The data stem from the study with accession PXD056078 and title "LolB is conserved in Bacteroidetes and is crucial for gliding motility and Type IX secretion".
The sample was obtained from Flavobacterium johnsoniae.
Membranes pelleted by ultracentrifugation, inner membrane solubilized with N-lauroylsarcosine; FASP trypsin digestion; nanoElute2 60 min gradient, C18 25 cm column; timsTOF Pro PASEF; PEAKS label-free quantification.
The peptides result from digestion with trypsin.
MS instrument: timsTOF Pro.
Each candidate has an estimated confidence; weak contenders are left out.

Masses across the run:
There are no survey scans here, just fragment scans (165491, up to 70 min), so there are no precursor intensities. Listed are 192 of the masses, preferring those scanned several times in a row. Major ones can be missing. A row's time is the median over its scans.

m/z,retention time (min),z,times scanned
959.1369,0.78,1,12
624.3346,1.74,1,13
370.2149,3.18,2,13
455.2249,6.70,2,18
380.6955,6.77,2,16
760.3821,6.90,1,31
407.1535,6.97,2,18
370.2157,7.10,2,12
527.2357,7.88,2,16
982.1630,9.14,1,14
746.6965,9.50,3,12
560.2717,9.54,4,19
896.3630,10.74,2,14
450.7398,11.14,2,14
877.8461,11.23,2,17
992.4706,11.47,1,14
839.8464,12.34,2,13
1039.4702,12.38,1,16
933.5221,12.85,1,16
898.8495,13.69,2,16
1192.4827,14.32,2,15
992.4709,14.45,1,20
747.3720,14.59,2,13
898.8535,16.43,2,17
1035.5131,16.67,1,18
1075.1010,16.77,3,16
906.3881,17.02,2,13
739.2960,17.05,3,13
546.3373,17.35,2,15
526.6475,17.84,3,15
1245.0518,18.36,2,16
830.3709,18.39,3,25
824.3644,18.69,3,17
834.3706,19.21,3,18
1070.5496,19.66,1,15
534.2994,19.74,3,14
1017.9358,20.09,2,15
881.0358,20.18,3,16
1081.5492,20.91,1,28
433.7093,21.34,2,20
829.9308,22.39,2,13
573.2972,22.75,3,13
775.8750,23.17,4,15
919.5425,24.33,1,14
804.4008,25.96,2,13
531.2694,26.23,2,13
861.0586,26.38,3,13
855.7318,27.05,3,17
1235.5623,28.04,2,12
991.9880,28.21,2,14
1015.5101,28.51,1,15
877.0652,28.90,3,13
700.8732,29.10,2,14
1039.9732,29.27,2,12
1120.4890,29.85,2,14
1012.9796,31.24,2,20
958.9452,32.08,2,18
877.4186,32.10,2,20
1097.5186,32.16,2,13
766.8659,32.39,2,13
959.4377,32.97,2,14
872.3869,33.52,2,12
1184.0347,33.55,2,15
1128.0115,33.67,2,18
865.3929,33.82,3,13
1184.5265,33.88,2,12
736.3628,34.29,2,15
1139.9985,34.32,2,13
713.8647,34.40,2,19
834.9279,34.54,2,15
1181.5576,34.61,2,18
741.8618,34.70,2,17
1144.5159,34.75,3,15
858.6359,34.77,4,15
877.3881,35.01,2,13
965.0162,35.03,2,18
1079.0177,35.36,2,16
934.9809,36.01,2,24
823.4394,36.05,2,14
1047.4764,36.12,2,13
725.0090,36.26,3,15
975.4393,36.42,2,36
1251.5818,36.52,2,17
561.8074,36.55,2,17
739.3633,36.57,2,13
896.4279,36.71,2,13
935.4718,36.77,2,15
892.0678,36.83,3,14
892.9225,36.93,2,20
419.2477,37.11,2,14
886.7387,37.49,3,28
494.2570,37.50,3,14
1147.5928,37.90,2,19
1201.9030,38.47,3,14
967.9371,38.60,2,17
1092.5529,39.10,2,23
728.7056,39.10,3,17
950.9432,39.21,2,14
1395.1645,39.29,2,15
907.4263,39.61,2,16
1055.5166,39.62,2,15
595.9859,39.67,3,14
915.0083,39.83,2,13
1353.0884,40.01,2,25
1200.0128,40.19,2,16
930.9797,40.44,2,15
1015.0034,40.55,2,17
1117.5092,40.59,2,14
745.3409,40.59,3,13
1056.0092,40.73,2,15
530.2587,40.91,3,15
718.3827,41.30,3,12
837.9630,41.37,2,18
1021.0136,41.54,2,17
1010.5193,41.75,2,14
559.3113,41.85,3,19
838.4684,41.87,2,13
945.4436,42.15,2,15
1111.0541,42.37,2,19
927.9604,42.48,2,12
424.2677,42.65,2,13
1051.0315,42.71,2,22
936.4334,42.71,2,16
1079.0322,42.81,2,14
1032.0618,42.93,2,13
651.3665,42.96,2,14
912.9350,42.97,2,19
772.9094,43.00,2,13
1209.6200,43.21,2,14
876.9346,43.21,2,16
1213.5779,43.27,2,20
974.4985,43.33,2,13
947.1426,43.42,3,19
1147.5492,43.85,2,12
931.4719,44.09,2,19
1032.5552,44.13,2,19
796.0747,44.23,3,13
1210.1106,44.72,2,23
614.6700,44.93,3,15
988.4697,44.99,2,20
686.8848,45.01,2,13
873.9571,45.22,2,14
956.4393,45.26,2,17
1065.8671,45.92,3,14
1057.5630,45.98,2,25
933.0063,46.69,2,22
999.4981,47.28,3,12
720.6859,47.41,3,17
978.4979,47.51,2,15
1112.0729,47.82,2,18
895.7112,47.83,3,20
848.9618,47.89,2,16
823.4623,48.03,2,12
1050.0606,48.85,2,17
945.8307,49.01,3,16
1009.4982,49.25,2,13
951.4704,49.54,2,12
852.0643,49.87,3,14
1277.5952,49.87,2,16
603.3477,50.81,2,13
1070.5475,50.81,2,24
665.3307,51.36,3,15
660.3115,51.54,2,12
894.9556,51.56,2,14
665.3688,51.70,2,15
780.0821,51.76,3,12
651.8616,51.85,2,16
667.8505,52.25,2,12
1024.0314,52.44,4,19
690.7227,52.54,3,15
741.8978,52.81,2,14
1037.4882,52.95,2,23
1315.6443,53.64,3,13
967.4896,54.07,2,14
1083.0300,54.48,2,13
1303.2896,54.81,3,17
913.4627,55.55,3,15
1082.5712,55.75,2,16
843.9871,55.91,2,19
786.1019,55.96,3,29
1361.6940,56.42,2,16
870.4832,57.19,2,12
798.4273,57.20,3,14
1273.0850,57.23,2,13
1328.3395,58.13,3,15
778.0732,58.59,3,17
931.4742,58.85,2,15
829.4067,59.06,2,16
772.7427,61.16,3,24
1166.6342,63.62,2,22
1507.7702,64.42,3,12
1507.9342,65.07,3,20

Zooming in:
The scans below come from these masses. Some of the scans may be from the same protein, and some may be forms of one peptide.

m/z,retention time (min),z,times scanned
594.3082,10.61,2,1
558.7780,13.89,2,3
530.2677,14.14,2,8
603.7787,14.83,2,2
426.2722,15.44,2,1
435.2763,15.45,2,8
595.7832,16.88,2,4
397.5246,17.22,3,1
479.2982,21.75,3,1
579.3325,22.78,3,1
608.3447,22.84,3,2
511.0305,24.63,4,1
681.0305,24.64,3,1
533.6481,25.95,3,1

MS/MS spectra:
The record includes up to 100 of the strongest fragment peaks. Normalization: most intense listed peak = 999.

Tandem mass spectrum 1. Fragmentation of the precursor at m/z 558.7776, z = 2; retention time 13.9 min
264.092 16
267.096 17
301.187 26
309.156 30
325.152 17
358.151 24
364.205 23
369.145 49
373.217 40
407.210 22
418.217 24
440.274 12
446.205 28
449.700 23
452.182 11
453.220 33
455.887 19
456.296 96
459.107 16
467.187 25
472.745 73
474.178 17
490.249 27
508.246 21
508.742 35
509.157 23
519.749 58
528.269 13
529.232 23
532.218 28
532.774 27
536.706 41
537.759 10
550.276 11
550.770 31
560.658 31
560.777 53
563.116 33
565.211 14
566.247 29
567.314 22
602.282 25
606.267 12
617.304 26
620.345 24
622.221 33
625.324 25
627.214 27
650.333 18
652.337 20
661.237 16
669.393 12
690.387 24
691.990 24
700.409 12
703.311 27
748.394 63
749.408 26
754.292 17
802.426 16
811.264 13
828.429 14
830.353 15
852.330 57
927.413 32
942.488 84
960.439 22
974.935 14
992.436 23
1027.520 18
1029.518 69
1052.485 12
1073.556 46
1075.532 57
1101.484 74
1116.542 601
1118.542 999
Best match: SSH[+57.0215]YEAPIR [low]
Protein: Quinol:cytochrome c oxidoreductase quinone-binding subunit 1 (SAMN05444388_101279, A0A1M6RBZ0), if the peptide is right
Peak identities: 456.296 -> y4+, 532.218 -> b4+, 748.394 -> y6+, 942.488 -> y7+, 1029.518 -> y8+

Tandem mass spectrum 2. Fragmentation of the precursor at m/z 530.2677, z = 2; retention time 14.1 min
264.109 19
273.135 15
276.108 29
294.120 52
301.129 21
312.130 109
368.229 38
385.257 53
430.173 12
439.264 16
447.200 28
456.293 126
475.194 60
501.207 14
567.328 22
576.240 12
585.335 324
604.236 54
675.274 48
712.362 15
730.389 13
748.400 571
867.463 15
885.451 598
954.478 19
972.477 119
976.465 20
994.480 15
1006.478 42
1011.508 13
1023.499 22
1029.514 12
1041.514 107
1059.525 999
Best match: SSHYEAPIR [very high]
Protein: Quinol:cytochrome c oxidoreductase quinone-binding subunit 1 (SAMN05444388_101279, A0A1M6RBZ0)
Peak identities: 273.135 -> internal HY-CO, 294.120 -> b3-H2O+, 301.129 -> internal HY, 312.130 -> b3+, 368.229 -> y3-NH3+, 385.257 -> y3+, 430.173 -> internal HYE, 439.264 -> y4-NH3+, 447.200 -> a4+, 456.293 -> y4+, 475.194 -> b4+, 501.207 -> internal HYEA, 567.328 -> y5-H2O+, 576.240 -> a5+, 585.335 -> y5+, 604.236 -> b5+, 675.274 -> b6+, 730.389 -> y6-H2O+, 748.400 -> y6+, 885.451 -> y7+, 954.478 -> y8-H2O+, 1059.525 -> p+

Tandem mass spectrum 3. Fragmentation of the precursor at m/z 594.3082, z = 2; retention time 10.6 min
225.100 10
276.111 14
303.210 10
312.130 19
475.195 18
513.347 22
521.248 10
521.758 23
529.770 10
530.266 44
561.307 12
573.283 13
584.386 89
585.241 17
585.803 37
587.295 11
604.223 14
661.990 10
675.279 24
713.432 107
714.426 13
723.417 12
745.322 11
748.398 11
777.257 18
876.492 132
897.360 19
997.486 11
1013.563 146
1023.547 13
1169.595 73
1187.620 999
Compared with scan 2, this peptide measures about 128.08 Da heavier. Shared peaks include that scan's b3+, b4+ and b6+. Shifted by that mass: that scan's y3+ to 513.347 (y4+ here), y4+ to 584.386 (y5+ here), y5+ to 713.432 (y6+ here), y6+ to 876.492 (y7+ here).
Best match: SSHYEAPIRK [very high]
Protein: Quinol:cytochrome c oxidoreductase quinone-binding subunit 1 (SAMN05444388_101279, A0A1M6RBZ0)
Peak identities: 303.210 -> y2+, 312.130 -> b3+, 475.195 -> b4+, 513.347 -> y4+, 584.386 -> y5+, 585.803 -> p-NH3++, 675.279 -> b6+, 713.432 -> y6+, 876.492 -> y7+, 1013.563 -> y8+, 1187.620 -> p+

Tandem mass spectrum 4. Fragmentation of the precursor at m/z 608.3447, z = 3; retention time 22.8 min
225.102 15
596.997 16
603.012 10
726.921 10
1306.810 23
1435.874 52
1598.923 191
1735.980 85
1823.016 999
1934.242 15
Best match: SHYEAPIRKPLVIGDK [high]
Protein: Quinol:cytochrome c oxidoreductase quinone-binding subunit 1 (SAMN05444388_101279, A0A1M6RBZ0)
Peak identities: 225.102 -> b2+, 1306.810 -> y12+, 1435.874 -> y13+, 1598.923 -> y14+, 1735.980 -> y15+, 1823.016 -> p+

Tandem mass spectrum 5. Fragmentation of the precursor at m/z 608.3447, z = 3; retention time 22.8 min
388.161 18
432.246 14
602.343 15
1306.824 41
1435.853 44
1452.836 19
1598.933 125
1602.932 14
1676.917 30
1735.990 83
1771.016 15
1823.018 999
Same precursor as scan 4 and at about the same time. Recurring here: that scan's y12+, y14+ and y15+.
Best match: SHYEAPIRKPLVIGDK [high]
Protein: Quinol:cytochrome c oxidoreductase quinone-binding subunit 1 (SAMN05444388_101279, A0A1M6RBZ0)
Peak identities: 388.161 -> b3+, 432.246 -> y4+, 602.343 -> p-H2O+++, 1306.824 -> y12+, 1598.933 -> y14+, 1676.917 -> b15+, 1735.990 -> y15+, 1823.018 -> p+

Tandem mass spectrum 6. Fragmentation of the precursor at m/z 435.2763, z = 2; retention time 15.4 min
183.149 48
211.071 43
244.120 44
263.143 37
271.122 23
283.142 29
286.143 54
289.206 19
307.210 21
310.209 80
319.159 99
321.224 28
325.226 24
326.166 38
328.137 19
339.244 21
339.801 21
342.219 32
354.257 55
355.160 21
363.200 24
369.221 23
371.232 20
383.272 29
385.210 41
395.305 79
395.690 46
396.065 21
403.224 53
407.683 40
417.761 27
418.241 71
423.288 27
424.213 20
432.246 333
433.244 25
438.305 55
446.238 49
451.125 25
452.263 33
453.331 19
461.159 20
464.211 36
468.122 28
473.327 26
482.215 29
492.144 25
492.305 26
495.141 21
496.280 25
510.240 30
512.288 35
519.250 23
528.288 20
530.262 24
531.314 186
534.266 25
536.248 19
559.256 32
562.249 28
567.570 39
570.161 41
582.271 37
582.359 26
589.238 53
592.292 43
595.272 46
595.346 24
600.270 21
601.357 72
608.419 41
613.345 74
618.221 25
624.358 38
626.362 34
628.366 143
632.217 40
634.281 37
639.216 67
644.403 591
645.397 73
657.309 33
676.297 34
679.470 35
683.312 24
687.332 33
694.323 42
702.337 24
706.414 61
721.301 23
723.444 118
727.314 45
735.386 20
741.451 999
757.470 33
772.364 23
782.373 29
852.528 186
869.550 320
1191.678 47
Best match: KPLVIGDK [very high]
Protein: Quinol:cytochrome c oxidoreductase quinone-binding subunit 1 (SAMN05444388_101279, A0A1M6RBZ0)
Peak identities: 286.143 -> internal IGD, 319.159 -> y3+, 321.224 -> b3-H2O+, 339.244 -> b3+, 371.232 -> y7++, 385.210 -> internal VIGD, 432.246 -> y4+, 438.305 -> b4+, 531.314 -> y5+, 595.346 -> internal PLVIGD, 608.419 -> b6+, 644.403 -> y6+, 706.414 -> b7-NH3+, 723.444 -> b7+, 741.451 -> y7+, 869.550 -> p+

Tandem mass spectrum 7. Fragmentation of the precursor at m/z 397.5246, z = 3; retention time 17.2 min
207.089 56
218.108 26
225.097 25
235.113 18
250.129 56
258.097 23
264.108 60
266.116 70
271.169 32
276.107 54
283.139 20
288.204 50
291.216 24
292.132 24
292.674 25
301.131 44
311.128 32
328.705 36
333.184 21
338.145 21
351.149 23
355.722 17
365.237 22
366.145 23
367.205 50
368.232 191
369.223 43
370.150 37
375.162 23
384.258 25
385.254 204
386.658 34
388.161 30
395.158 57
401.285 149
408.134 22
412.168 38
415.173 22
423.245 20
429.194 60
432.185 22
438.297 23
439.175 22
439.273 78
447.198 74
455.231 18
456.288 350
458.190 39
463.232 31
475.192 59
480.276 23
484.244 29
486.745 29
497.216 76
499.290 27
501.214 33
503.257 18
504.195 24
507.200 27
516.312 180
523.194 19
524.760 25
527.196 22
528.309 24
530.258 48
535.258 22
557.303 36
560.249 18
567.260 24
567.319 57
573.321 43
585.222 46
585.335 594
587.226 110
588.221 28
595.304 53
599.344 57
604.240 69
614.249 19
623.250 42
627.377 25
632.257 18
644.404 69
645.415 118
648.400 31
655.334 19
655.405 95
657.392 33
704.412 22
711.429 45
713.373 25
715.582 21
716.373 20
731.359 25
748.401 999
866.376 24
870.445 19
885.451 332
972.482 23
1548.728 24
Compared with scan 2, this peptide measures about 131.03 Da heavier. Recurring here: scan 2's y3+, y4+, y5+, y6+ and y7+.
Best match: MSSHYEAPIR [very high]
Protein: Quinol:cytochrome c oxidoreductase quinone-binding subunit 1 (SAMN05444388_101279, A0A1M6RBZ0)
Peak identities: 225.097 -> internal SH, 288.204 -> y2+, 368.232 -> y3-NH3+, 370.150 -> internal SHY-H2O, 385.254 -> y3+, 388.161 -> internal SHY, 439.273 -> y4-NH3+, 456.288 -> y4+, 475.192 -> internal SSHY, 486.745 -> y8++, 530.258 -> y9++, 567.319 -> y5-H2O+, 585.335 -> y5+, 588.221 -> b5-H2O+, 731.359 -> y6-NH3+, 748.401 -> y6+, 885.451 -> y7+, 972.482 -> y8+

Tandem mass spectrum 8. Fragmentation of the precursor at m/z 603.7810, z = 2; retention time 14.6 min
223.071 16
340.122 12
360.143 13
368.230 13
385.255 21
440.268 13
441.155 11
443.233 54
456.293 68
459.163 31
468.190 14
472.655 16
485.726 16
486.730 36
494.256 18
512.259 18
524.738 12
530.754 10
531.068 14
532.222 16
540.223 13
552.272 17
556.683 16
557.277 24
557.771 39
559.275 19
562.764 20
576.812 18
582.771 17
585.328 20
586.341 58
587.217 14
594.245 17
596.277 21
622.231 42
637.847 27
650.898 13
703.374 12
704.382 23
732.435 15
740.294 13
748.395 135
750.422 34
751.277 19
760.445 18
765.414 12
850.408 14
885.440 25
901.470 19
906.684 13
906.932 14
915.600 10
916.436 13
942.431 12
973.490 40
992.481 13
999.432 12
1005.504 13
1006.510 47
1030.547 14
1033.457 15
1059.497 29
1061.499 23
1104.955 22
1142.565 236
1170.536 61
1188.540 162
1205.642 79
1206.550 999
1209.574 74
Compared with scan 7, this peptide measures about 16.00 Da heavier. Recurring here: scan 7's y3+, y4+, y5+ and y6+.
Best match: M[+15.9949]SSHYEAPIR [high]
Protein: Quinol:cytochrome c oxidoreductase quinone-binding subunit 1 (SAMN05444388_101279, A0A1M6RBZ0)
Peak identities: 368.230 -> y3-NH3+, 385.255 -> y3+, 441.155 -> b4-H2O+, 443.233 -> y7++, 456.293 -> y4+, 459.163 -> b4+, 585.328 -> y5+, 622.231 -> b5+, 748.395 -> y6+, 751.277 -> b6+, 1206.550 -> p+

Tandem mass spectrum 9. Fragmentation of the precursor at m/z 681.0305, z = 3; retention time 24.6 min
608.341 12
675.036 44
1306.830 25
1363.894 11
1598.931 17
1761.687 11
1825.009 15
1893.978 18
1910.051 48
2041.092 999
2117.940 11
Best match: MSSHYEAPIRKPLVIGDK [low]
Protein: Quinol:cytochrome c oxidoreductase quinone-binding subunit 1 (SAMN05444388_101279, A0A1M6RBZ0), if the peptide is right
Peak identities: 608.341 -> y16+++, 675.036 -> p-H2O+++, 1306.830 -> y12+, 1598.931 -> y14+, 1910.051 -> y17+, 2041.092 -> p+

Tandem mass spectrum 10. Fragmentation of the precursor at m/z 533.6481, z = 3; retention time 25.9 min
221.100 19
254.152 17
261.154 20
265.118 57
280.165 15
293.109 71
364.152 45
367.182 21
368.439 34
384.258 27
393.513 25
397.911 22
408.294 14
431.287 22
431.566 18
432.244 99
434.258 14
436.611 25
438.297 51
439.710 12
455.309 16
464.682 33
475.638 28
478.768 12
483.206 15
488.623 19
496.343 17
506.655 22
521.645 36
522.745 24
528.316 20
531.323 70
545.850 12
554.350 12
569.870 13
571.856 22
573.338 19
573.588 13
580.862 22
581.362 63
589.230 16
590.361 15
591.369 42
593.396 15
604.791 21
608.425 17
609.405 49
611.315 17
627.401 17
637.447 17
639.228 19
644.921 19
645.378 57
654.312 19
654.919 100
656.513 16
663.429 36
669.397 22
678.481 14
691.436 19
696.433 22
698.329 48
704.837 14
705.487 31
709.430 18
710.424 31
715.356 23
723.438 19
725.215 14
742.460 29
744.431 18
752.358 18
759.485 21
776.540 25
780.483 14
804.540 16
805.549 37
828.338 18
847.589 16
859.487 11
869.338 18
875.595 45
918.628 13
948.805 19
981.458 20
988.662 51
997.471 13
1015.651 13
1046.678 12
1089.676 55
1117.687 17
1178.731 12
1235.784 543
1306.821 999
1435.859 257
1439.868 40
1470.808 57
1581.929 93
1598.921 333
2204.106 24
Best match: YEAPIRKPLVIGDK [very high]
Protein: Quinol:cytochrome c oxidoreductase quinone-binding subunit 1 (SAMN05444388_101279, A0A1M6RBZ0)
Peak identities: 265.118 -> a2+, 293.109 -> b2+, 364.152 -> b3+, 432.244 -> y4+, 531.323 -> y5+, 569.870 -> y10++, 644.921 -> y12-H2O++, 669.397 -> b12++, 709.430 -> y13-H2O++, 723.438 -> y7-H2O+, 1235.784 -> y11+, 1306.821 -> y12+, 1435.859 -> y13+, 1598.921 -> p+

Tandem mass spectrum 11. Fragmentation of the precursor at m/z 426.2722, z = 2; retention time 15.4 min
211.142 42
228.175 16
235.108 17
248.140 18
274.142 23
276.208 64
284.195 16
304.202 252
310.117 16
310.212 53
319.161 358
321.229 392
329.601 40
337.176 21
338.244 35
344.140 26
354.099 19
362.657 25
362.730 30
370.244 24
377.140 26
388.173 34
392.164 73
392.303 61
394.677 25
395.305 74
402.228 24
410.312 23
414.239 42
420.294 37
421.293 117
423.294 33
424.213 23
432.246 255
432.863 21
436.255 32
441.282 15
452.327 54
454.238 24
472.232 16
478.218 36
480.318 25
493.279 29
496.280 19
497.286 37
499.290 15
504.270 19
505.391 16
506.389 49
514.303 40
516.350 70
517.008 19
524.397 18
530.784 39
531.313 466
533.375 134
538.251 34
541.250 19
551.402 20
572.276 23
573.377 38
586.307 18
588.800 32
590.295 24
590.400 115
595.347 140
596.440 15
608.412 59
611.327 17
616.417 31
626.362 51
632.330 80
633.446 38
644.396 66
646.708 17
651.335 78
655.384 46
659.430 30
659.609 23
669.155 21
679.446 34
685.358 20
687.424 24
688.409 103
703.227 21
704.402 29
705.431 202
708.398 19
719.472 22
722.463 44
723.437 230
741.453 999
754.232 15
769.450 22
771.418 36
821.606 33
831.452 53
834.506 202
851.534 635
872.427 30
Best match: none found

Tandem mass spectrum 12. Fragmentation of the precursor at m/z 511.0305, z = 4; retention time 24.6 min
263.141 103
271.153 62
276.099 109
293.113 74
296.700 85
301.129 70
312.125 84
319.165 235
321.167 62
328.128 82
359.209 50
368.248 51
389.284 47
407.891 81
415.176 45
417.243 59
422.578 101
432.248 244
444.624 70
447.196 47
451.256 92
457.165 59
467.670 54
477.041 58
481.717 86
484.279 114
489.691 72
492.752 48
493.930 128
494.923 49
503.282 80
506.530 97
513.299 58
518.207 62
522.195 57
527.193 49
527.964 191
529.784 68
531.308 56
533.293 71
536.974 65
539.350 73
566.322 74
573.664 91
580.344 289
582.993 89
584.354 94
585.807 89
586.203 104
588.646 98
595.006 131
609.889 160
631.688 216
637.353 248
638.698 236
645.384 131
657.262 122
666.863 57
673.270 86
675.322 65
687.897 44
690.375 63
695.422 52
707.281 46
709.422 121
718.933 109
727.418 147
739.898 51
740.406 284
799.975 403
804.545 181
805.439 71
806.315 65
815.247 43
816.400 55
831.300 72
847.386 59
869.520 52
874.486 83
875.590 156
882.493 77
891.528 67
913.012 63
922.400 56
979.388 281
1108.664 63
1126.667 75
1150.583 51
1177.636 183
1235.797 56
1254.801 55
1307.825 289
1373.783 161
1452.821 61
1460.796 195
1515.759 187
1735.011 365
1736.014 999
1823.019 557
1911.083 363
Against scan 10, this peptide measures about 442.17 Da heavier. Recurring here: scan 10's y4+ and y11+. Moved by the same mass: that scan's b3+ to 806.315 (b7+ here).
Best match: MSSHYEAPIRKPLVIGDK [high]
Protein: Quinol:cytochrome c oxidoreductase quinone-binding subunit 1 (SAMN05444388_101279, A0A1M6RBZ0)
Peak identities: 319.165 -> y3+, 432.248 -> y4+, 506.530 -> p-H2O++++, 513.299 -> y5-H2O+, 531.308 -> y5+, 609.889 -> y11-NH3++, 637.353 -> y17+++, 709.422 -> y13-H2O++, 799.975 -> y14++, 805.439 -> b14++, 806.315 -> b7+, 1235.797 -> y11+, 1736.014 -> y15+, 1823.019 -> y16+

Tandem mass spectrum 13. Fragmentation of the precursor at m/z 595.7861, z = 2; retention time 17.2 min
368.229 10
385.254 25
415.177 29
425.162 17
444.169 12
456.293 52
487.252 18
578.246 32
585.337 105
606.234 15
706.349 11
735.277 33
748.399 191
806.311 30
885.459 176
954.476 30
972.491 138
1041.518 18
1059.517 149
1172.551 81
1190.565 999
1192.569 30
Same neutral mass as scan 7, in a different charge state and at about the same time. Shared peaks include scan 7's y3+, y4+, y5+, y6+, y7+ and y8+.
Best match: MSSHYEAPIR [very high]
Protein: Quinol:cytochrome c oxidoreductase quinone-binding subunit 1 (SAMN05444388_101279, A0A1M6RBZ0)
Peak identities: 368.229 -> y3-NH3+, 385.254 -> y3+, 425.162 -> b4-H2O+, 456.293 -> y4+, 585.337 -> y5+, 606.234 -> b5+, 735.277 -> b6+, 748.399 -> y6+, 806.311 -> b7+, 885.459 -> y7+, 954.476 -> y8-H2O+, 972.491 -> y8+, 1041.518 -> y9-H2O+, 1059.517 -> y9+, 1190.565 -> p+

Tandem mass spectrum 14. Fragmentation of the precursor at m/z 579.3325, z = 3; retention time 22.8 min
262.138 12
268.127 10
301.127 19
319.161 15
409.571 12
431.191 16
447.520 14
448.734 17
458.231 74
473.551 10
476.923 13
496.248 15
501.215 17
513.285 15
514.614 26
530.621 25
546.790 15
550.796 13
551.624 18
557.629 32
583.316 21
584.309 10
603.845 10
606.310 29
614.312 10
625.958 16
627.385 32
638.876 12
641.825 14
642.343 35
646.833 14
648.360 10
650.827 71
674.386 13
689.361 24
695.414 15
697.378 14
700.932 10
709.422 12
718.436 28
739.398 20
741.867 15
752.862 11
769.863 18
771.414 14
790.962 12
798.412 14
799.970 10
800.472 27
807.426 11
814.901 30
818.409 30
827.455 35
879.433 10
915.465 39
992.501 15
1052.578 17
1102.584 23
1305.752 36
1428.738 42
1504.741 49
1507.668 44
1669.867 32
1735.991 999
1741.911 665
Best match: HYEAPIRKPLVIGDK [low]
Protein: Quinol:cytochrome c oxidoreductase quinone-binding subunit 1 (SAMN05444388_101279, A0A1M6RBZ0), if the peptide is right
Peak identities: 262.138 -> y2+, 301.127 -> b2+, 319.161 -> y3+, 501.215 -> b4+, 709.422 -> b12++, 718.436 -> y13++, 790.962 -> y14-H2O++, 799.970 -> y14++, 1735.991 -> p+

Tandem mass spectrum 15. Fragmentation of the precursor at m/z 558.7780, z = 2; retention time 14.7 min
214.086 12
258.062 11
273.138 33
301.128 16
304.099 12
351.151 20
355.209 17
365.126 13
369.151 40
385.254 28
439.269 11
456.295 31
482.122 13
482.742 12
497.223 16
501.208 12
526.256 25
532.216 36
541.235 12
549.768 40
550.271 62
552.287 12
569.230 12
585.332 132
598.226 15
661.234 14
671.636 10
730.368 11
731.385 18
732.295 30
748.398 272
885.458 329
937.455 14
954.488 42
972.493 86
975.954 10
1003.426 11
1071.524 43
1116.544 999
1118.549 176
Compared with scan 2, the neutral mass is about 57.02 Da heavier. Shared peaks include that scan's y3+, y4+, y5+, y6+ and y7+. Moved by the same mass: scan 2's b3+ to 369.151, b4+ to 532.216, b6+ to 732.295.
Best match: [+57.0215]-SSHYEAPIR [moderate]
Protein: Quinol:cytochrome c oxidoreductase quinone-binding subunit 1 (SAMN05444388_101279, A0A1M6RBZ0), if the peptide is right
Peak identities: 214.086 -> b2-H2O+, 301.128 -> internal HY, 369.151 -> b3+, 385.254 -> y3+, 439.269 -> y4-NH3+, 456.295 -> y4+, 501.208 -> internal HYEA, 532.216 -> b4+, 549.768 -> p-H2O++, 550.271 -> p-NH3++, 585.332 -> y5+, 732.295 -> b6+, 748.398 -> y6+, 885.458 -> y7+, 954.488 -> y8-H2O+, 972.493 -> y8+, 1116.544 -> p+

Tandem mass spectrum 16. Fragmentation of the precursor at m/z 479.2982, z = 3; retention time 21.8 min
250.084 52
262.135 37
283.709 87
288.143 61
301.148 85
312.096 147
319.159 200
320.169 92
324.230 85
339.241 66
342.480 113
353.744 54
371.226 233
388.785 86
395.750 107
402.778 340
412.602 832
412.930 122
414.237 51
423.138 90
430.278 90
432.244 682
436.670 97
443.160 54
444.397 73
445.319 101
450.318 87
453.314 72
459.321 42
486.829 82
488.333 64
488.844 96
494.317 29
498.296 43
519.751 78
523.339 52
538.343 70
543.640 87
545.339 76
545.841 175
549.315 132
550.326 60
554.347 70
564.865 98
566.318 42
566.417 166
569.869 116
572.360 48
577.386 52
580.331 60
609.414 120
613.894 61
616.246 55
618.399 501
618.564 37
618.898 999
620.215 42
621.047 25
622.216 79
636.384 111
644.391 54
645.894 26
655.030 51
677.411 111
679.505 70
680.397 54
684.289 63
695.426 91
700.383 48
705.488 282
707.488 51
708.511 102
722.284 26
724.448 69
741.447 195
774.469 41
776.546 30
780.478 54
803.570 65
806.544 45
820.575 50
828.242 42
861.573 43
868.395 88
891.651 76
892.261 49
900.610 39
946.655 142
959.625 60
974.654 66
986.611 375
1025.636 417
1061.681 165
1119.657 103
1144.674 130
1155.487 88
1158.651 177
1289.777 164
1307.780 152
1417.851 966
Relative to scan 6, this peptide measures about 566.33 Da heavier. Recurring here: that scan's y3+, y4+, y6+, y7+ and y7++. Shifted by that mass: that scan's b7+ to 1289.777 (b12+ here).
Best match: EAPIRKPLVIGDK [high]
Protein: Quinol:cytochrome c oxidoreductase quinone-binding subunit 1 (SAMN05444388_101279, A0A1M6RBZ0)
Peak identities: 262.135 -> y2+, 301.148 -> y3-H2O+, 319.159 -> y3+, 371.226 -> y7++, 414.237 -> y4-H2O+, 432.244 -> y4+, 549.315 -> b5-H2O+, 569.869 -> y10++, 618.399 -> y11++, 636.384 -> b12-H2O++, 644.391 -> y6+, 677.411 -> b6-H2O+, 695.426 -> b6+, 741.447 -> y7+, 774.469 -> b7-H2O+, 986.611 -> b9-H2O+, 1025.636 -> y9+, 1289.777 -> b12+

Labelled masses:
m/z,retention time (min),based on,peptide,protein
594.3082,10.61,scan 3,SSHYEAPIRK,Quinol:cytochrome c oxidoreductase quinone-binding subunit 1 (A0A1M6RBZ0)
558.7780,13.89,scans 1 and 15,[+57.0215]-SSHYEAPIR (uncertain),"Quinol:cytochrome c oxidoreductase quinone-binding subunit 1 (A0A1M6RBZ0), if the peptide is right"
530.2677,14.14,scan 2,SSHYEAPIR,Quinol:cytochrome c oxidoreductase quinone-binding subunit 1 (A0A1M6RBZ0)
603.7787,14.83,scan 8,M[+15.9949]SSHYEAPIR,Quinol:cytochrome c oxidoreductase quinone-binding subunit 1 (A0A1M6RBZ0)
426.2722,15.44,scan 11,unknown,-
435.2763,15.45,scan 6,KPLVIGDK,Quinol:cytochrome c oxidoreductase quinone-binding subunit 1 (A0A1M6RBZ0)
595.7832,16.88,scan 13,MSSHYEAPIR,Quinol:cytochrome c oxidoreductase quinone-binding subunit 1 (A0A1M6RBZ0)
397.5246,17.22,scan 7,MSSHYEAPIR,Quinol:cytochrome c oxidoreductase quinone-binding subunit 1 (A0A1M6RBZ0)
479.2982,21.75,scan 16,EAPIRKPLVIGDK,Quinol:cytochrome c oxidoreductase quinone-binding subunit 1 (A0A1M6RBZ0)
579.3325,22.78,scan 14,HYEAPIRKPLVIGDK (only a guess),"Quinol:cytochrome c oxidoreductase quinone-binding subunit 1 (A0A1M6RBZ0), if the peptide is right"
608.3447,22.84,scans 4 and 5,SHYEAPIRKPLVIGDK,Quinol:cytochrome c oxidoreductase quinone-binding subunit 1 (A0A1M6RBZ0)
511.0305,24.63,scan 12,MSSHYEAPIRKPLVIGDK,Quinol:cytochrome c oxidoreductase quinone-binding subunit 1 (A0A1M6RBZ0)
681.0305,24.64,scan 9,MSSHYEAPIRKPLVIGDK (uncertain),"Quinol:cytochrome c oxidoreductase quinone-binding subunit 1 (A0A1M6RBZ0), if the peptide is right"
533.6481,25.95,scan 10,YEAPIRKPLVIGDK,Quinol:cytochrome c oxidoreductase quinone-binding subunit 1 (A0A1M6RBZ0)

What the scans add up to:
- Scans 2, 3, 4, 5, 6, 7, 8, 10, 12, 13 and 16: 8 peptides of Quinol:cytochrome c oxidoreductase quinone-binding subunit 1 (SAMN05444388_101279, A0A1M6RBZ0). These scans cover residues 1-18 of its 466 residues. Scans 1, 9, 14 and 15 may belong here too.